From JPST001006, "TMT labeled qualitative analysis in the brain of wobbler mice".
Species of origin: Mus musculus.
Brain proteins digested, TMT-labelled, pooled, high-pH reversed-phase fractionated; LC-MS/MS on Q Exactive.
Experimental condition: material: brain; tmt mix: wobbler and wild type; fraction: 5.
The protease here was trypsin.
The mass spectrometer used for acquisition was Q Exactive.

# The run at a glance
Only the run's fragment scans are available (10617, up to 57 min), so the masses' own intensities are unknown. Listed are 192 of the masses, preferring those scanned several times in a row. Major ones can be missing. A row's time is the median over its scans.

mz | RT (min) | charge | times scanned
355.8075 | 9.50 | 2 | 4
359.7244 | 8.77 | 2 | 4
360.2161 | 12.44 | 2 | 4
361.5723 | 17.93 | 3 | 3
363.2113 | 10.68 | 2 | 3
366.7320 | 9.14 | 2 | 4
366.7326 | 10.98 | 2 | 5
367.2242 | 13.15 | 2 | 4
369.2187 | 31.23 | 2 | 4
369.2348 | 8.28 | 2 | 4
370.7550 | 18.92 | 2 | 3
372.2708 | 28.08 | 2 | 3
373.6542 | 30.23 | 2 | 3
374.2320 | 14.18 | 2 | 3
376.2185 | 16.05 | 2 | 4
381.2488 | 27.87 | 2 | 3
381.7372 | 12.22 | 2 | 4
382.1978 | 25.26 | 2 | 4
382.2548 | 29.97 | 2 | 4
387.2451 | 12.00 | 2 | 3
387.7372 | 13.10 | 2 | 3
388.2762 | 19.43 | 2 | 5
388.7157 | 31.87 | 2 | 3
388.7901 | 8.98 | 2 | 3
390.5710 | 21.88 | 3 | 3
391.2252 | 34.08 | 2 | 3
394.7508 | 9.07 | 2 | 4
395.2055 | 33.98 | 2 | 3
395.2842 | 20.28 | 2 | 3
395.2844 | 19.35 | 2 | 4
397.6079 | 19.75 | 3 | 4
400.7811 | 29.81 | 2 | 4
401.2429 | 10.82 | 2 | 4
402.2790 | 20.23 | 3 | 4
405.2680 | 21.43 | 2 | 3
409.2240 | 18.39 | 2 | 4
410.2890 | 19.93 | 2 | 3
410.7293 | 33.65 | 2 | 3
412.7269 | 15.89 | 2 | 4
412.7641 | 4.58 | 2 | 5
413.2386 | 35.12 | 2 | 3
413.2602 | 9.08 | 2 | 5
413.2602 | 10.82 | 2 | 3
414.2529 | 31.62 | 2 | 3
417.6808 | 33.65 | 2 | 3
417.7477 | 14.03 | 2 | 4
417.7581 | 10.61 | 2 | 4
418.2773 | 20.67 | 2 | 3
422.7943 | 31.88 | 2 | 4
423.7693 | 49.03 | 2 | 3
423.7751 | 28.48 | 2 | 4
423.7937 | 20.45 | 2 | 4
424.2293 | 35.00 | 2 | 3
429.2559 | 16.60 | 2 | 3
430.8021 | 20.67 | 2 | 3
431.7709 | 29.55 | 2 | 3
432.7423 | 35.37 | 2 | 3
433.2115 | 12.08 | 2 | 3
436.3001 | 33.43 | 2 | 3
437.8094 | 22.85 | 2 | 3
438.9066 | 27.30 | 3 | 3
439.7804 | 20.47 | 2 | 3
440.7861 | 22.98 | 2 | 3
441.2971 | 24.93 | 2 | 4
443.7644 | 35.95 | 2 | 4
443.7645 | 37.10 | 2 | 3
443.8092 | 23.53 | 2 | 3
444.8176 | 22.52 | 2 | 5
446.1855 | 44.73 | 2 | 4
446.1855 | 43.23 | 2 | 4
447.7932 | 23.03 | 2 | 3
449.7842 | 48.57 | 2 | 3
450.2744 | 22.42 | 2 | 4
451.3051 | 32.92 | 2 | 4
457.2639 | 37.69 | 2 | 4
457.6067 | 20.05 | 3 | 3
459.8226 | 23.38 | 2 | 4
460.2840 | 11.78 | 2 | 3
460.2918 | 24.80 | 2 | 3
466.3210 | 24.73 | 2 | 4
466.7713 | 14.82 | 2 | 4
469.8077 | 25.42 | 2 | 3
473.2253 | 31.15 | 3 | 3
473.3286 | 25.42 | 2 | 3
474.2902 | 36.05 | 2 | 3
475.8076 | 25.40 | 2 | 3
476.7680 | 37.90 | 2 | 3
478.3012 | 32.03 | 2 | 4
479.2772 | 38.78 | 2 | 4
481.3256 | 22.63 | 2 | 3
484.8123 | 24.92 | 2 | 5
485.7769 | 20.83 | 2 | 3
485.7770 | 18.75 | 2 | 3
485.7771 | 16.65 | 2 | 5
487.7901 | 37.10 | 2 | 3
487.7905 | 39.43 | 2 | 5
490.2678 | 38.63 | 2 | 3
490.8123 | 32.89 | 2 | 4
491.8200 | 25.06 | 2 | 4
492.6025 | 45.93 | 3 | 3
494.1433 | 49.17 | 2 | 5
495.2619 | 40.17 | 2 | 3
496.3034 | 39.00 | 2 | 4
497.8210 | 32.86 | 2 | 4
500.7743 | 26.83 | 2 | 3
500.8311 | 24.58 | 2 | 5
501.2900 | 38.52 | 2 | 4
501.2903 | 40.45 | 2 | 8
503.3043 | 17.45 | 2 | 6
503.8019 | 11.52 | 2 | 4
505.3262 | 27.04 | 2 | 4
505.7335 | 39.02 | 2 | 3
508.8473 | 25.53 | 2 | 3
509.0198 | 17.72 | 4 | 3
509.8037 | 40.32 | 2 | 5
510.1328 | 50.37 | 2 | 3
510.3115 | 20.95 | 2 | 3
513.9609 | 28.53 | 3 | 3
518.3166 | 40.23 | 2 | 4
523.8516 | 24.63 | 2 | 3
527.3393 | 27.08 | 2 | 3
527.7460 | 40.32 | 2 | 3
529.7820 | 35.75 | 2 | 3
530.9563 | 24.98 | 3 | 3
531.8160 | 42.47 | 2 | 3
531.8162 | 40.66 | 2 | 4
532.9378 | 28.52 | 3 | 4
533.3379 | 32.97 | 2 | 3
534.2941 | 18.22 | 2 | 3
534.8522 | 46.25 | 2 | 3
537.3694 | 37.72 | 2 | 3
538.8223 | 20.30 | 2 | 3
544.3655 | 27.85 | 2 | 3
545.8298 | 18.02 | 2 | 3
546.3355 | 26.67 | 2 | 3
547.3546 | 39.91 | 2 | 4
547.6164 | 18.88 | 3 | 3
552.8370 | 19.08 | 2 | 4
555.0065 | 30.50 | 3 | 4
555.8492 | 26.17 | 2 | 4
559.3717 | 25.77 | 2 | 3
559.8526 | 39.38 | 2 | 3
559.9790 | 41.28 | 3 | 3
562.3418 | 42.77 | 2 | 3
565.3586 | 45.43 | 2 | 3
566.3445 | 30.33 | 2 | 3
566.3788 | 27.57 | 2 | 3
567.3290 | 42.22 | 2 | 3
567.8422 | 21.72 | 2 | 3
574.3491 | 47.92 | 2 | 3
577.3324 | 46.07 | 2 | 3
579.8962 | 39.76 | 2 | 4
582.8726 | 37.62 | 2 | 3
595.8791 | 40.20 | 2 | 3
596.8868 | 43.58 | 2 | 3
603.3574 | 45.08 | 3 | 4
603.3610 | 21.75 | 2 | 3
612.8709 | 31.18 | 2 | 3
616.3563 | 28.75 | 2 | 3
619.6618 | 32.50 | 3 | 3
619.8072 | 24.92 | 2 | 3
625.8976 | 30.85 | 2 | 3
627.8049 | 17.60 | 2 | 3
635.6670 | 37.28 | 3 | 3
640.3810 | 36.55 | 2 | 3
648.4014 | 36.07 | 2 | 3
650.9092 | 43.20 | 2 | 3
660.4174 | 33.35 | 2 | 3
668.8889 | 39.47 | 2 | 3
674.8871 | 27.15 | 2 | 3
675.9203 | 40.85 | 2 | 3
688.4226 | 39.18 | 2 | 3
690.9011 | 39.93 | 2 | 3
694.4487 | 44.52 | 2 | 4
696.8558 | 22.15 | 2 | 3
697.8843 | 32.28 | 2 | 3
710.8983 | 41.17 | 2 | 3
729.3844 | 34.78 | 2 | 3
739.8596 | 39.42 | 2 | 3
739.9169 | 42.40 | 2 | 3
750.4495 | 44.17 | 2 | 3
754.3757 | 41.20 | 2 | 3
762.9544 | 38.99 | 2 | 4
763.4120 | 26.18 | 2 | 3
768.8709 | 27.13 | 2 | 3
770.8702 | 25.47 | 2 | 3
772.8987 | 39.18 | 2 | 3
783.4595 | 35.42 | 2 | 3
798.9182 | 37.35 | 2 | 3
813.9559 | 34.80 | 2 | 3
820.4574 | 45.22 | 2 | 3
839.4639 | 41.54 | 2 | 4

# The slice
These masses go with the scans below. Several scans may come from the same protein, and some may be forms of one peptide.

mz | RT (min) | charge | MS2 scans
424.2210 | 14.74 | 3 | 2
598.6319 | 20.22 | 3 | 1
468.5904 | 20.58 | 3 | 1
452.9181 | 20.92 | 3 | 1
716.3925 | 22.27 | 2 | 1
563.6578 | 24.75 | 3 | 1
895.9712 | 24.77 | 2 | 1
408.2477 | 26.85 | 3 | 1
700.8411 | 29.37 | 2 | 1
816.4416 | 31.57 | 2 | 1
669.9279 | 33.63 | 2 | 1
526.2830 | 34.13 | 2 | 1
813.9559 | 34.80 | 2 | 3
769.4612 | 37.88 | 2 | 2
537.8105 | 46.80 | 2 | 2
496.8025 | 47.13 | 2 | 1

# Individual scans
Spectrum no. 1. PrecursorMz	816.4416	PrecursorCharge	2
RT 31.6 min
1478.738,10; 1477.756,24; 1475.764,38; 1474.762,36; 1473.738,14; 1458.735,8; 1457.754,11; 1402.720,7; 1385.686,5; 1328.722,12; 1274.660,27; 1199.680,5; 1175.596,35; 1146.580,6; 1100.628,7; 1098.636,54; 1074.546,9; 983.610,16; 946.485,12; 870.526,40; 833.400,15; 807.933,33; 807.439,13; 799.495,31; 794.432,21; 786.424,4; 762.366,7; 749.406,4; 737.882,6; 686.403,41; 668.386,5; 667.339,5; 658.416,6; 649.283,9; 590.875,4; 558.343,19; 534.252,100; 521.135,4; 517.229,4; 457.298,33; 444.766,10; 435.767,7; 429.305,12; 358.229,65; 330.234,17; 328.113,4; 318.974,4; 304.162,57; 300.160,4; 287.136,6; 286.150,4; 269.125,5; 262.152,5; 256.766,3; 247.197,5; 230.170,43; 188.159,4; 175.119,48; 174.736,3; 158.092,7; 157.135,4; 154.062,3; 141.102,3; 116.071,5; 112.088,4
Assigned peaks: 175.12: y1, 304.16: y2, 534.25: y4, 649.28: y5, 762.37: y6, 833.40: y7, 946.49: y8, 1074.55: y9, 1175.60: y10, 1274.66: y11, 358.23: b1, 457.30: b2, 558.34: b3, 686.40: b4, 799.50: b5, 870.53: b6, 983.61: b7, 1098.64: b8, 1199.68: b9, 1328.72: b10, 158.09: y1-NH3, 286.15: y2-H2O, 287.14: y2-NH3, 517.23: y4-NH3, 330.23: a1, 429.31: a2, 807.44: precursor-H2O(2+), 807.93: precursor-NH3(2+), 112.09: immonium R-NH3, 230.17: intact tag
Potential peptides:
1. [+229.1629]-QVTQLAIDTEER 99%
Protein: Eukaryotic translation initiation factor 4 gamma 1 (Eif4g1, Q6NZJ6)

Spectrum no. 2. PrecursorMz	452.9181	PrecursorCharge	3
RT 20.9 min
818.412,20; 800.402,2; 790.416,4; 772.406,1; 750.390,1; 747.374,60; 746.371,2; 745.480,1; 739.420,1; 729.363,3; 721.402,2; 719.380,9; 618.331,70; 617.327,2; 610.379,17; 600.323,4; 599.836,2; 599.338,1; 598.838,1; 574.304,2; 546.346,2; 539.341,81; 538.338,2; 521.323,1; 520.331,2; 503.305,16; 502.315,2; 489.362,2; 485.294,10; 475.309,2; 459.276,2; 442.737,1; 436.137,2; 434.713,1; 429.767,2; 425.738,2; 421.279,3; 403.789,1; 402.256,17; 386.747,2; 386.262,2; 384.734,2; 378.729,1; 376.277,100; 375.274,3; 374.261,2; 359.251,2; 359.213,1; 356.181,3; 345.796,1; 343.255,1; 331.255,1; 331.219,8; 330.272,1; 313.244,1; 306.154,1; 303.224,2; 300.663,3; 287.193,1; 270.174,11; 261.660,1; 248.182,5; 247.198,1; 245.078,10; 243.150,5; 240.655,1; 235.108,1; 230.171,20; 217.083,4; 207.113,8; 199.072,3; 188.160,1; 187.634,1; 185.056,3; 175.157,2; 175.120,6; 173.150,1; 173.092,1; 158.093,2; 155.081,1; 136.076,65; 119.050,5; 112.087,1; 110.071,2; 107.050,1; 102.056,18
Assigned peaks: 376.28: y1, 539.34: y2, 270.17: y2(2+), 610.38: y3, 739.42: y4, 331.22: b1, 402.26: b2, 503.31: b3, 618.33: b4, 747.37: b5, 818.41: b6, 359.25: y1-NH3, 261.66: y2-NH3(2+), 485.29: b3-H2O, 600.32: b4-H2O, 729.36: b5-H2O, 800.40: b6-H2O, 303.22: a1, 374.26: a2, 475.31: a3, 719.38: a5, 790.42: a6, 155.08: int AT-H2O, 173.09: int AT, 199.07: int TD-H2O, 207.11: int AY-CO, 217.08: int TD, 235.11: int AY, 245.08: int DE, 102.06: immonium E, 136.08: immonium Y, 230.17: intact tag
Potential peptides:
1. [+229.1629]-TATDEAYK[+229.1629] 99%
Protein: Spectrin alpha chain, non-erythrocytic 1 (Sptan1, P16546)

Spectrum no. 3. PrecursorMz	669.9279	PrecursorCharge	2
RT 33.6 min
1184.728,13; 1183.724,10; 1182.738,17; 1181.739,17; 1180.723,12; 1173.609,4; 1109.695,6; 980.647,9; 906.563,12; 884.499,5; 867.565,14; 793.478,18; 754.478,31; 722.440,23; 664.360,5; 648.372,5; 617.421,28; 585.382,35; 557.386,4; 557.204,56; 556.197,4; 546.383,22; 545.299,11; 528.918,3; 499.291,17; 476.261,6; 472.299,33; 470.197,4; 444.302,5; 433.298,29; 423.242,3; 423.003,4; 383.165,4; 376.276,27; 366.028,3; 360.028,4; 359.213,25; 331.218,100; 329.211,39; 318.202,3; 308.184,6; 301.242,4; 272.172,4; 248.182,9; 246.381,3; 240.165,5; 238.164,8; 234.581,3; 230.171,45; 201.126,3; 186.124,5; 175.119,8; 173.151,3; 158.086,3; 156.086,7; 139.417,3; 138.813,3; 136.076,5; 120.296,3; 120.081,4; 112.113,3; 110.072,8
Assigned peaks: 376.28: y1, 433.30: y2, 546.38: y3, 617.42: y4, 754.48: y5, 867.57: y6, 980.65: y7, 359.21: b1, 472.30: b2, 585.38: b3, 722.44: b4, 793.48: b5, 906.56: b6, 331.22: a1, 444.30: a2, 557.39: a3, 110.07: immonium H, 230.17: intact tag
Potential peptides:
1. [+229.1629]-EILHAIGK[+229.1629] 99%
Protein: Amine oxidase [flavin-containing] B (Maob, Q8BW75)

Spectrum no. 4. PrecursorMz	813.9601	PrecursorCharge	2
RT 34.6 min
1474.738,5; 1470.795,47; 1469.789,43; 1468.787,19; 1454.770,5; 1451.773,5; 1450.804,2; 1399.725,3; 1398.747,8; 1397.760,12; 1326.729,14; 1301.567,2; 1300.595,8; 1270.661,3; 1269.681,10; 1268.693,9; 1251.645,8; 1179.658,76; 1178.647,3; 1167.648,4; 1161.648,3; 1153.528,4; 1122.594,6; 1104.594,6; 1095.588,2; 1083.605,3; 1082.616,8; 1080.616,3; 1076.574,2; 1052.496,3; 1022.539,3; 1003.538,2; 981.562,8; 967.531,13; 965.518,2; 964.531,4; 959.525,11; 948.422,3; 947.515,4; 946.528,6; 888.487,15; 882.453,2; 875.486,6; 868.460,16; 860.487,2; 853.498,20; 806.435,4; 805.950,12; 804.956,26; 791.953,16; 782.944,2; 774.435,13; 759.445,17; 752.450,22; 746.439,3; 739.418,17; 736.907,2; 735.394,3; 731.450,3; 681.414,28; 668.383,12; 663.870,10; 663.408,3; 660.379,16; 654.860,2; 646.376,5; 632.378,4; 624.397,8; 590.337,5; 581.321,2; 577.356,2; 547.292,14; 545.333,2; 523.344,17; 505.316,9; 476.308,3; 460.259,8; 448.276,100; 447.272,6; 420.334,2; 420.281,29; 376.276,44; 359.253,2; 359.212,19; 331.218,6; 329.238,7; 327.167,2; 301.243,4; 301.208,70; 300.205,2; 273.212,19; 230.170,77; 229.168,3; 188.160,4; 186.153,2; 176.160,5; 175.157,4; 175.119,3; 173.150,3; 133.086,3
Assigned peaks: 376.28: y1, 523.34: y2, 624.40: y3, 681.41: y4, 752.45: y5, 853.50: y6, 981.56: y7, 1082.62: y8, 1179.66: y9, 590.34: y9(2+), 1326.73: y10, 663.87: y10(2+), 301.21: b1, 448.28: b2, 545.33: b3, 646.38: b4, 774.44: b5, 875.49: b6, 946.53: b7, 1003.54: b8, 1104.59: b9, 1251.65: b10, 359.25: y1-NH3, 663.41: y4-H2O, 964.53: y7-NH3, 1161.65: y9-H2O, 581.32: y9-H2O(2+), 654.86: y10-H2O(2+), 273.21: a1, 420.28: a2, 746.44: a5, 804.96: precursor-H2O(2+), 327.17: int PTQ, 230.17: intact tag
Potential peptides:
1. [+229.1629]-AFPTQTAGTFK[+229.1629] 99%
Protein: BAR/IMD domain-containing adapter protein 2 (Baiap2, Q8BKX1)

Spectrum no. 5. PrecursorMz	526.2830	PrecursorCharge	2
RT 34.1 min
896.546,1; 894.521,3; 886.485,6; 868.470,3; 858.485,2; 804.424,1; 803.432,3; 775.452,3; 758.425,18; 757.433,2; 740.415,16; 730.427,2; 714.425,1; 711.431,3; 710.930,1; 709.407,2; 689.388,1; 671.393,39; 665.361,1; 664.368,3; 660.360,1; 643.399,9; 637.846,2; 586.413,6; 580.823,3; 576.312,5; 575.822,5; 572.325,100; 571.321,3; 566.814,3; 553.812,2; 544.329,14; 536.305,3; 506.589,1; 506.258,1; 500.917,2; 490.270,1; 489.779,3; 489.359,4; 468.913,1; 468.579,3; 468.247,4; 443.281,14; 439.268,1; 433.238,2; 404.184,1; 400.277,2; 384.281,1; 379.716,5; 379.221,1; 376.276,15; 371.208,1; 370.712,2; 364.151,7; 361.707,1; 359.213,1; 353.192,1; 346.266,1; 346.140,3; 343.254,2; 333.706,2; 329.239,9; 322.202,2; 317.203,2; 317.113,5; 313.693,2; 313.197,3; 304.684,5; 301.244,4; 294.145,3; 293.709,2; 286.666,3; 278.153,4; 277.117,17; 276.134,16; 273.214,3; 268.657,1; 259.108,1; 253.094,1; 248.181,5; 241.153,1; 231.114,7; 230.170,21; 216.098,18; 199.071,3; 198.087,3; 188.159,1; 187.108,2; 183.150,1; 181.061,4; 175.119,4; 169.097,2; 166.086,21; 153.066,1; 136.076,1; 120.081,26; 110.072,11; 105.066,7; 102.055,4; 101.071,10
Assigned peaks: 166.09: y1, 294.15: y2, 329.24: b1, 443.28: b2, 572.33: b3, 671.39: b4, 758.43: b5, 886.49: b6, 276.13: y2-H2O, 277.12: y2-NH3, 364.15: y3-NH3, 740.42: b5-H2O, 868.47: b6-H2O, 301.24: a1, 544.33: a3, 643.40: a4, 730.43: a5, 858.49: a6, 169.10: int VS-H2O, 187.11: int VS, 198.09: int SQ-H2O, 216.10: int SQ, 101.07: immonium Q, 102.06: immonium E, 120.08: immonium F, 230.17: intact tag
Potential peptides:
1. [+229.1629]-VNEVSQF 99%
Protein: Spectrin alpha chain, non-erythrocytic 1 (Sptan1, P16546)

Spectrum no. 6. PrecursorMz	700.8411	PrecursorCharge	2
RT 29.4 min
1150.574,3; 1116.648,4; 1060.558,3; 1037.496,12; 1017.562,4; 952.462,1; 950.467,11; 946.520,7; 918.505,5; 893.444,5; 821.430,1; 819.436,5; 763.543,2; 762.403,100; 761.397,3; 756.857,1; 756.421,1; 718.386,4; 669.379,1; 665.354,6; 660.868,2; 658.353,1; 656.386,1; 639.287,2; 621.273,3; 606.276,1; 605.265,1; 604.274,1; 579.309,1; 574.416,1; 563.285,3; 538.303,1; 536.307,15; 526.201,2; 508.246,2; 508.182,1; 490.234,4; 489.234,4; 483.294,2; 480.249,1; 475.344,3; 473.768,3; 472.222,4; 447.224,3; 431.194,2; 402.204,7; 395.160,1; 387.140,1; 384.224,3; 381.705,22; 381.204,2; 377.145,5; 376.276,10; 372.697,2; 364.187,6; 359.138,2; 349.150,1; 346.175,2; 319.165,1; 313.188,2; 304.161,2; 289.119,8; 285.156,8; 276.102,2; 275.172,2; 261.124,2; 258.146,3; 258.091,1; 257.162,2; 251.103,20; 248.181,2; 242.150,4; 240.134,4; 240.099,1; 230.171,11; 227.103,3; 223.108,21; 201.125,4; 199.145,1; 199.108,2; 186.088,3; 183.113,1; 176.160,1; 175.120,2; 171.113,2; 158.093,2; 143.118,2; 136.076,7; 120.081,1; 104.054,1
Assigned peaks: 376.28: y1, 536.31: y2, 665.35: y3, 762.40: y4, 893.44: y5, 447.22: y5(2+), 950.47: y6, 1037.50: y7, 1150.57: y8, 251.10: b2, 364.19: b3, 508.25: b5, 639.29: b6, 346.18: b3-H2O, 490.23: b5-H2O, 621.27: b6-H2O, 223.11: a2, 480.25: a5, 183.11: int LS-H2O, 199.11: int PE-CO, 201.13: int LS, 227.10: int PE, 240.13: int LSG-H2O, 258.09: int SGM-H2O, 258.15: int LSG, 276.10: int SGM, 104.05: immonium M, 136.08: immonium Y, 230.17: intact tag
Potential peptides:
1. SYLSGMPEC[+57.0215]K[+229.1629] 99%
Protein: AP-2 complex subunit mu (Ap2m1, P84091)

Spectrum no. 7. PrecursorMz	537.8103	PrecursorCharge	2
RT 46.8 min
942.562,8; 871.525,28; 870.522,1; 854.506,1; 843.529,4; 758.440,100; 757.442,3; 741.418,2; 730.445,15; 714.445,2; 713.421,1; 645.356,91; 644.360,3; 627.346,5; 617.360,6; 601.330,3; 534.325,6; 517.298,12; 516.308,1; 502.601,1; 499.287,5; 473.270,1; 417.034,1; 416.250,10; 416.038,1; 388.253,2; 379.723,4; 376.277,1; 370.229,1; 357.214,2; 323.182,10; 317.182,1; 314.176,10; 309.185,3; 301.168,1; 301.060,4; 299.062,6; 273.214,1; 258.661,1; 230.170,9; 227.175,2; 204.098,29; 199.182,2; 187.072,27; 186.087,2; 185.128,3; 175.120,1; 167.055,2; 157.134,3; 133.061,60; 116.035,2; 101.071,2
Assigned peaks: 133.06: y1, 204.10: y2, 317.18: y3, 416.25: b1, 517.30: b2, 645.36: b3, 758.44: b4, 871.53: b5, 942.56: b6, 116.04: y1-NH3, 186.09: y2-H2O, 187.07: y2-NH3, 499.29: b2-H2O, 627.35: b3-H2O, 741.42: b4-NH3, 854.51: b5-NH3, 388.25: a1, 617.36: a3, 730.45: a4, 843.53: a5, 157.13: int LA-CO, 185.13: int LA, 199.18: int LL-CO, 227.18: int LL, 101.07: immonium Q, 230.17: intact tag
Potential peptides:
1. [+229.1629]-WTQLLAN 99%
Protein: Spectrin alpha chain, non-erythrocytic 1 (Sptan1, P16546)

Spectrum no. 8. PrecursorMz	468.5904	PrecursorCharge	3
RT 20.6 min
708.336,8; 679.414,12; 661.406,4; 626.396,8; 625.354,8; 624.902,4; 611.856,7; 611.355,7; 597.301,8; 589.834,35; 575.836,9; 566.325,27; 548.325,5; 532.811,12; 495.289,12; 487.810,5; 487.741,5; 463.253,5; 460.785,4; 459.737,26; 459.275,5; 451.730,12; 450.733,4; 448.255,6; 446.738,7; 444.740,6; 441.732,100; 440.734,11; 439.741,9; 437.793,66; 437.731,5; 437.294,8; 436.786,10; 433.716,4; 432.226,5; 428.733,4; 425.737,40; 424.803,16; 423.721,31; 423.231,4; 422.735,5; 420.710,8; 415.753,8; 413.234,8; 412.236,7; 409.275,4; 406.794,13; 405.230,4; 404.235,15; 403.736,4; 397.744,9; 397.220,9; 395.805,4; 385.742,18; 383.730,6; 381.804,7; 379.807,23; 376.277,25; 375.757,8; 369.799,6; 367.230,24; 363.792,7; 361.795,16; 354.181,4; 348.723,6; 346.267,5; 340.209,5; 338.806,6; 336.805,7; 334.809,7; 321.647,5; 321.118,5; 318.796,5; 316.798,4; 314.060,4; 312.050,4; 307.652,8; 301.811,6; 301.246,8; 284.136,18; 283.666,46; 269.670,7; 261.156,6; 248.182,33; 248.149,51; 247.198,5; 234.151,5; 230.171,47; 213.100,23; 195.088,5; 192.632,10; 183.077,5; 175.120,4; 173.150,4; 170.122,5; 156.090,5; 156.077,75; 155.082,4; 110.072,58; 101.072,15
Assigned peaks: 156.08: y1, 213.10: y2, 284.14: y3, 397.22: y4, 597.30: y6, 367.23: b1, 495.29: b2, 248.15: b2(2+), 566.33: b3, 283.67: b3(2+), 679.41: b4, 340.21: b4(2+), 404.24: b5(2+), 195.09: y2-H2O, 708.34: y7-NH3, 354.18: y7-H2O(2+), 661.41: b4-H2O, 101.07: immonium Q, 110.07: immonium H, 230.17: intact tag
Potential peptides:
1. [+229.1629]-HQALQAEIAGH 99%
Protein: Spectrin alpha chain, non-erythrocytic 1 (Sptan1, P16546)

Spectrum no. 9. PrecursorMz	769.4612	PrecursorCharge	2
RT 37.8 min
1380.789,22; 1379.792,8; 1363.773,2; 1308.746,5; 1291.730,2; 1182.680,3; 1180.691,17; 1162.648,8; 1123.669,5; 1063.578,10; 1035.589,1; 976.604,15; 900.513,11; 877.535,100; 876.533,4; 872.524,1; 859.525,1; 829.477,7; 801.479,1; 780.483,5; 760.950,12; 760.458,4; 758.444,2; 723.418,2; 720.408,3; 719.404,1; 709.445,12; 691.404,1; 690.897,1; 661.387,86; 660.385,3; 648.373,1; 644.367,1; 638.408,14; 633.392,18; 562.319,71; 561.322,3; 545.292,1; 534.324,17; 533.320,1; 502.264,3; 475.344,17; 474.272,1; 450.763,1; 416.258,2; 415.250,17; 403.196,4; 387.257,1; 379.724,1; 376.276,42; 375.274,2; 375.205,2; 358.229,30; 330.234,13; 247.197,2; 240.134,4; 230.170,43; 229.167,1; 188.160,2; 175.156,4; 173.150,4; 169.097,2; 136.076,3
Assigned peaks: 376.28: y1, 475.34: y2, 638.41: y3, 709.45: y4, 780.48: y5, 877.54: y6, 976.60: y7, 1123.67: y8, 1180.69: y9, 358.23: b1, 415.25: b2, 562.32: b3, 661.39: b4, 758.44: b5, 829.48: b6, 900.51: b7, 1063.58: b8, 1162.65: b9, 545.29: b3-NH3, 644.37: b4-NH3, 330.23: a1, 387.26: a2, 534.32: a3, 633.39: a4, 801.48: a6, 872.52: a7, 1035.59: a8, 760.46: precursor-H2O(2+), 760.95: precursor-NH3(2+), 169.10: int PA, 240.13: int PAA, 403.20: int PAAY, 502.26: int PAAYV, 136.08: immonium Y, 230.17: intact tag
Potential peptides:
1. [+229.1629]-QGFVPAAYVK[+229.1629] 99%
Protein: Spectrin alpha chain, non-erythrocytic 1 (Sptan1, P16546)

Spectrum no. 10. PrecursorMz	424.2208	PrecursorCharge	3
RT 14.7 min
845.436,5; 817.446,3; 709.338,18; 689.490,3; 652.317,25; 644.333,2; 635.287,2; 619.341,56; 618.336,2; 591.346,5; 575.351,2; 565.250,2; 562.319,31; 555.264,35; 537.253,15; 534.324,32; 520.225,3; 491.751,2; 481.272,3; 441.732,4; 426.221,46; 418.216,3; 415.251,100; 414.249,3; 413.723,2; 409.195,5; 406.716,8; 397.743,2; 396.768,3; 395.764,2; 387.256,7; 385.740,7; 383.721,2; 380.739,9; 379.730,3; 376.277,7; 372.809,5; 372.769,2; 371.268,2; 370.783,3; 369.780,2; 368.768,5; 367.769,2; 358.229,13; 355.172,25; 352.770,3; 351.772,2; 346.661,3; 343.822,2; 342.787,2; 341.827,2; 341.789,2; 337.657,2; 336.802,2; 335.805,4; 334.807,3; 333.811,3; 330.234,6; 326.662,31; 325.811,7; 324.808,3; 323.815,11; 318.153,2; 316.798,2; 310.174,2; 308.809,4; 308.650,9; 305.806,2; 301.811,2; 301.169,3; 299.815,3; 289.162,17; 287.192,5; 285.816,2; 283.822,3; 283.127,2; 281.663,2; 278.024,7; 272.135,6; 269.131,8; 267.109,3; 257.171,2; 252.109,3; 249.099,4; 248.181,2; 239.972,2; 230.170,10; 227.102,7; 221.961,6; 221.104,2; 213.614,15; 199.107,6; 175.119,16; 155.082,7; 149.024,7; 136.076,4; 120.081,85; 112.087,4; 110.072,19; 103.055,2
Assigned peaks: 175.12: y1, 289.16: y2, 426.22: y3, 213.61: y3(2+), 555.26: y4, 652.32: y5, 326.66: y5(2+), 709.34: y6, 355.17: y6(2+), 287.19: b1, 358.23: b2, 415.25: b3, 562.32: b4, 619.34: b5, 845.44: b7, 491.75: b8(2+), 272.14: y2-NH3, 409.20: y3-NH3, 537.25: y4-H2O, 269.13: y4-H2O(2+), 635.29: y5-NH3, 318.15: y5-NH3(2+), 346.66: y6-NH3(2+), 330.23: a2, 387.26: a3, 534.32: a4, 591.35: a5, 817.45: a7, 418.22: precursor-H2O(3+), 155.08: int GP, 199.11: int PE-CO, 227.10: int PE, 249.10: int EH-H2O, 252.11: int HN, 267.11: int EH, 110.07: immonium H, 112.09: immonium R-NH3, 120.08: immonium F, 230.17: intact tag
Potential peptides:
1. [+229.1629]-GAGFGPEHNR 99%
Protein: OCIA domain-containing protein 2 (Ociad2, Q9D8W7)

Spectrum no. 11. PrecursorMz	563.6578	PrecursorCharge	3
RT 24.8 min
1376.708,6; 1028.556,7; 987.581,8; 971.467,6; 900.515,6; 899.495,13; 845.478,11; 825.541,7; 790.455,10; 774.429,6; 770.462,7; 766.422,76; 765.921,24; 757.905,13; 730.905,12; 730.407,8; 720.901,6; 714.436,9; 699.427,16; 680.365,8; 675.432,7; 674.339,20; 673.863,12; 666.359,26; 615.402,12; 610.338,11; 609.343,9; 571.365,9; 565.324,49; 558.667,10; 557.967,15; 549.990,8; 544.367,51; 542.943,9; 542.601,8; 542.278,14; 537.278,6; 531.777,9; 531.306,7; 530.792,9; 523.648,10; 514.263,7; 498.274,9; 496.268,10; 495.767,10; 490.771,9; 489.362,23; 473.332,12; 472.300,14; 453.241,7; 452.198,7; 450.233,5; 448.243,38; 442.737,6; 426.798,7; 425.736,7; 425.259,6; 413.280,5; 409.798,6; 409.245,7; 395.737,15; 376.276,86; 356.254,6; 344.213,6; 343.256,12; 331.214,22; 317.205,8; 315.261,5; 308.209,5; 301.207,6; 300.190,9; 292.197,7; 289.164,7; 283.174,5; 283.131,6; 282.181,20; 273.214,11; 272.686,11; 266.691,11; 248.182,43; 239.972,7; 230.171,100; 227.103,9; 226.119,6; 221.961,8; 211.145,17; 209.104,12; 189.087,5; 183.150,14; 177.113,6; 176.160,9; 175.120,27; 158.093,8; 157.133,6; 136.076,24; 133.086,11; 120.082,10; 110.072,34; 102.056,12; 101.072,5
Assigned peaks: 376.28: y1, 266.69: y2(2+), 331.21: y3(2+), 790.46: y4, 395.74: y4(2+), 495.77: y6(2+), 609.34: y8(2+), 673.86: y9(2+), 343.26: b1, 472.30: b2, 571.37: b3, 699.43: b4, 770.46: b5, 899.50: b6, 1028.56: b7, 315.26: a1, 101.07: immonium Q, 102.06: immonium E, 230.17: intact tag, 496.27: y6(2+) M+1
Potential peptides:
1. [+229.1629]-LEVQAEEERK[+229.1629] 99%
Protein: Pinin (Pnn, O35691)

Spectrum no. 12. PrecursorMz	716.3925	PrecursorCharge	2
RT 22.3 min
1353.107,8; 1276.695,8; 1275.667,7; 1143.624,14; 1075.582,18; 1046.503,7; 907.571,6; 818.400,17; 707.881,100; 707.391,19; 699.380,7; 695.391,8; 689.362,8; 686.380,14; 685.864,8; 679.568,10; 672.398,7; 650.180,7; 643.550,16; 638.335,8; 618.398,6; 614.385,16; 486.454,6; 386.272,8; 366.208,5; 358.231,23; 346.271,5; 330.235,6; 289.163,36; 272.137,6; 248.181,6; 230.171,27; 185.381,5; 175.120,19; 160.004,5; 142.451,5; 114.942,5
Assigned peaks: 175.12: y1, 289.16: y2, 689.36: y6, 818.40: y7, 1046.50: y9, 386.27: b1, 614.39: b3, 1143.62: b8, 272.14: y2-NH3, 707.39: precursor-H2O(2+), 707.88: precursor-NH3(2+), 230.17: intact tag
Potential peptides:
1. [+229.1629]-RLDELSAENR 98%
Protein: IQ motif and SEC7 domain-containing protein 3 (Iqsec3, Q3TES0)

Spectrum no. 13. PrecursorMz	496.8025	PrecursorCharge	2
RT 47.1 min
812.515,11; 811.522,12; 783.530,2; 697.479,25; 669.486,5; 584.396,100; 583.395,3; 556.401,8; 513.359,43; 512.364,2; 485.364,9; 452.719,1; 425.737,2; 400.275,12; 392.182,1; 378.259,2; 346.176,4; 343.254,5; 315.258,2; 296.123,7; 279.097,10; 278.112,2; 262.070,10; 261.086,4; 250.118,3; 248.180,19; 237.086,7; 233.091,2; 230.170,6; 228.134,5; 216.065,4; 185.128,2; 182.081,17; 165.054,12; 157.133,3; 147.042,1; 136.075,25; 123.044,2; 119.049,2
Assigned peaks: 182.08: y1, 296.12: y2, 343.25: b1, 400.28: b2, 513.36: b3, 584.40: b4, 697.48: b5, 811.52: b6, 278.11: y2-H2O, 279.10: y2-NH3, 392.18: y3-NH3, 315.26: a1, 485.36: a3, 556.40: a4, 669.49: a5, 783.53: a6, 157.13: int LA-CO, 185.13: int LA, 228.13: int LN, 136.08: immonium Y, 230.17: intact tag
Potential peptides:
1. [+229.1629]-LGLALNY 99%
Protein: 14-3-3 protein gamma (Ywhag, P61982)

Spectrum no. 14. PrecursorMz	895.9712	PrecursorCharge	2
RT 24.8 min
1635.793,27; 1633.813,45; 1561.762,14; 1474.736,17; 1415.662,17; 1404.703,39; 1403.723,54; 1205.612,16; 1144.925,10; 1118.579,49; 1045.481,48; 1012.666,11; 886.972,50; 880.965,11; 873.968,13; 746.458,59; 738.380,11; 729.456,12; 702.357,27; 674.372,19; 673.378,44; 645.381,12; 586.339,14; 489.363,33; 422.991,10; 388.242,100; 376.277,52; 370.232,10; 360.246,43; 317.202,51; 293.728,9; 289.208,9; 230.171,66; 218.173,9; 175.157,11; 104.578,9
Assigned peaks: 376.28: y1, 489.36: y2, 746.46: y4, 1118.58: y7, 1205.61: y8, 1403.72: y10, 702.36: y10(2+), 1474.74: y11, 317.20: b1, 388.24: b2, 586.34: b4, 673.38: b5, 1045.48: b8, 1415.66: b11, 370.23: b2-H2O, 289.21: a1, 360.25: a2, 645.38: a5, 886.97: precursor-H2O(2+), 230.17: intact tag
Potential peptides:
1. [+229.1629]-SAPTSPC[+57.0215]DQELK[+229.1629] 99%
Protein: Protein kinase C epsilon type (Prkce, P16054)

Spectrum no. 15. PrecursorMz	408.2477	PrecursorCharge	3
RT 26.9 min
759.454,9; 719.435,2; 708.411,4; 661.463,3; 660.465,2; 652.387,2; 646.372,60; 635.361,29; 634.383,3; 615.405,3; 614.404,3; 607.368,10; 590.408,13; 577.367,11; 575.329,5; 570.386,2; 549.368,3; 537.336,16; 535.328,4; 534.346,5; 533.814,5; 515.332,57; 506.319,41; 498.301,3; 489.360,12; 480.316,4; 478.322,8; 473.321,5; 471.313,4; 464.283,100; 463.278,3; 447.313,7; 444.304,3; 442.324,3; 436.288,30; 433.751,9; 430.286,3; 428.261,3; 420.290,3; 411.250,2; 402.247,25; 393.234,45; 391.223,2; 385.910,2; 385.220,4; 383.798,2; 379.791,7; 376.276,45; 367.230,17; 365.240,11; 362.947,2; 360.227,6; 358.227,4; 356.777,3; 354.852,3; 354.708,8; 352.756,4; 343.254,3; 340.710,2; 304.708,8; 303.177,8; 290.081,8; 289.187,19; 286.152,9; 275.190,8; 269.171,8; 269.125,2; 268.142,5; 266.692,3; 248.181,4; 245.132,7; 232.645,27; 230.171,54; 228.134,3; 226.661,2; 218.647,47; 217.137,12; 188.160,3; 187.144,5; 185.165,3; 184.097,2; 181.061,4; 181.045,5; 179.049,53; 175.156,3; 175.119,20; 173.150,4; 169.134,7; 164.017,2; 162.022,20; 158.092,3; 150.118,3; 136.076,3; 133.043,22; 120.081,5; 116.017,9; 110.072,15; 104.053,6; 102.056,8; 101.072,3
Assigned peaks: 175.12: y1, 303.18: y2, 402.25: y3, 515.33: y4, 646.37: y5, 759.45: y6, 464.28: b2, 232.65: b2(2+), 577.37: b3, 289.19: b3(2+), 708.41: b4, 354.71: b4(2+), 411.25: b5(2+), 158.09: y1-NH3, 286.15: y2-NH3, 385.22: y3-NH3, 498.30: y4-NH3, 436.29: a2, 549.37: a3, 101.07: immonium Q, 104.05: immonium M, 110.07: immonium H, 230.17: intact tag
Potential peptides:
1. [+229.1629]-PHIMLVQR 99%
Protein: N-terminal EF-hand calcium-binding protein 1 (Necab1, Q8BG18)

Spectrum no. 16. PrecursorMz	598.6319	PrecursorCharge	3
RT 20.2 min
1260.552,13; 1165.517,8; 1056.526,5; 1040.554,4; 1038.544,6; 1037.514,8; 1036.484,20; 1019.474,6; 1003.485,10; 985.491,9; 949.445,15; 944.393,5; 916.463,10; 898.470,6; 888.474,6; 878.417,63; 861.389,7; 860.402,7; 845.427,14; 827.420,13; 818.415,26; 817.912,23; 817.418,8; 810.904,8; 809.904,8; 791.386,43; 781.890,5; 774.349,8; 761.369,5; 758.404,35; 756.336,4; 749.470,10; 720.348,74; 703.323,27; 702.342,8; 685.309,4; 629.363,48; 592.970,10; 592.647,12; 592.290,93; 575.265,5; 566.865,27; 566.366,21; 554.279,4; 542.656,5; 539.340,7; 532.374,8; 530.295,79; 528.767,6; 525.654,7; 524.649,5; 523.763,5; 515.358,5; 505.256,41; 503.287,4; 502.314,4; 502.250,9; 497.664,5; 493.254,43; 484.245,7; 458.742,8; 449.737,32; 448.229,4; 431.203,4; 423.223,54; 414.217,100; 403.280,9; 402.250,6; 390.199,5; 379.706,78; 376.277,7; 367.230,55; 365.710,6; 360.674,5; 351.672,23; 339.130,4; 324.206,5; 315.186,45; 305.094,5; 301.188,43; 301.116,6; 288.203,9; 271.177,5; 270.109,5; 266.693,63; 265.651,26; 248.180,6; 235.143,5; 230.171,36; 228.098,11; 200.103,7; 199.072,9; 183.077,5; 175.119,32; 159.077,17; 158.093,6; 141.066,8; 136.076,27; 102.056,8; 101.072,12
Assigned peaks: 175.12: y1, 288.20: y2, 448.23: y3, 505.26: y4, 592.29: y5, 720.35: y6, 360.67: y6(2+), 791.39: y7, 878.42: y8, 949.45: y9, 1036.48: y10, 1165.52: y11, 367.23: b1, 530.30: b2, 265.65: b2(2+), 629.36: b3, 315.19: b3(2+), 758.40: b4, 379.71: b4(2+), 845.43: b5, 423.22: b5(2+), 916.46: b6, 458.74: b6(2+), 502.25: b7(2+), 158.09: y1-NH3, 271.18: y2-NH3, 431.20: y3-NH3, 575.27: y5-NH3, 702.34: y6-H2O, 703.32: y6-NH3, 351.67: y6-H2O(2+), 774.35: y7-NH3, 860.40: y8-H2O, 861.39: y8-NH3, 1019.47: y10-NH3, 827.42: b5-H2O, 414.22: b5-H2O(2+), 898.47: b6-H2O, 449.74: b6-H2O(2+), 985.49: b7-H2O, 493.25: b7-H2O(2+), 1056.53: b8-H2O, 528.77: b8-H2O(2+), 888.47: a6, 141.07: int SA-H2O, 159.08: int SA, 200.10: int AQ, 305.09: int SGC[+57.0215], 101.07: immonium Q, 102.06: immonium E, 136.08: immonium Y, 230.17: intact tag
Potential peptides:
1. [+229.1629]-HYVESASAQSGC[+57.0215]LR 99%
Protein: N-terminal EF-hand calcium-binding protein 1 (Necab1, Q8BG18)

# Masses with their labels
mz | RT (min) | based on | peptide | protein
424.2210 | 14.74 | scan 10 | [+229.1629]-GAGFGPEHNR | Ociad2
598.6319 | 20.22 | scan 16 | [+229.1629]-HYVESASAQSGC[+57.0215]LR | Necab1
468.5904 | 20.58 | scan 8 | [+229.1629]-HQALQAEIAGH | Sptan1
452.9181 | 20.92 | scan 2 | [+229.1629]-TATDEAYK[+229.1629] | Sptan1
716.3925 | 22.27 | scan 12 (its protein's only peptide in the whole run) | [+229.1629]-RLDELSAENR | Iqsec3 (rests on one peptide)
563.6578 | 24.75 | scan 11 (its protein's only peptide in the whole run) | [+229.1629]-LEVQAEEERK[+229.1629] | Pnn (rests on one peptide)
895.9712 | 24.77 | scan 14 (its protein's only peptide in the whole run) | [+229.1629]-SAPTSPC[+57.0215]DQELK[+229.1629] | Prkce (rests on one peptide)
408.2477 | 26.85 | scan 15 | [+229.1629]-PHIMLVQR | Necab1
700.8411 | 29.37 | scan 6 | SYLSGMPEC[+57.0215]K[+229.1629] | Ap2m1
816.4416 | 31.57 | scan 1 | [+229.1629]-QVTQLAIDTEER | Eif4g1
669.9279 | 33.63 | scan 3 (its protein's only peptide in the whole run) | [+229.1629]-EILHAIGK[+229.1629] | Maob (rests on one peptide)
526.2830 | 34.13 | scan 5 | [+229.1629]-VNEVSQF | Sptan1
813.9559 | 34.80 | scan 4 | [+229.1629]-AFPTQTAGTFK[+229.1629] | Baiap2
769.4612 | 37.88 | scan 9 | [+229.1629]-QGFVPAAYVK[+229.1629] | Sptan1
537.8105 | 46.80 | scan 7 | [+229.1629]-WTQLLAN | Sptan1
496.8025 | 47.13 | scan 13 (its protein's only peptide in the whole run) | [+229.1629]-LGLALNY | Ywhag (rests on one peptide)

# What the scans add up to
- Scans 2, 5, 7, 8 and 9: 5 peptides of Spectrin alpha chain, non-erythrocytic 1 (Sptan1, P16546). These scans cover residues 205-211, 595-602, 826-836, 1013-1022 and 2065-2071 of its 2472 residues.
- Scans 15 and 16: 2 peptides of N-terminal EF-hand calcium-binding protein 1 (Necab1, Q8BG18). These scans cover residues 249-256 and 274-287 of its 352 residues.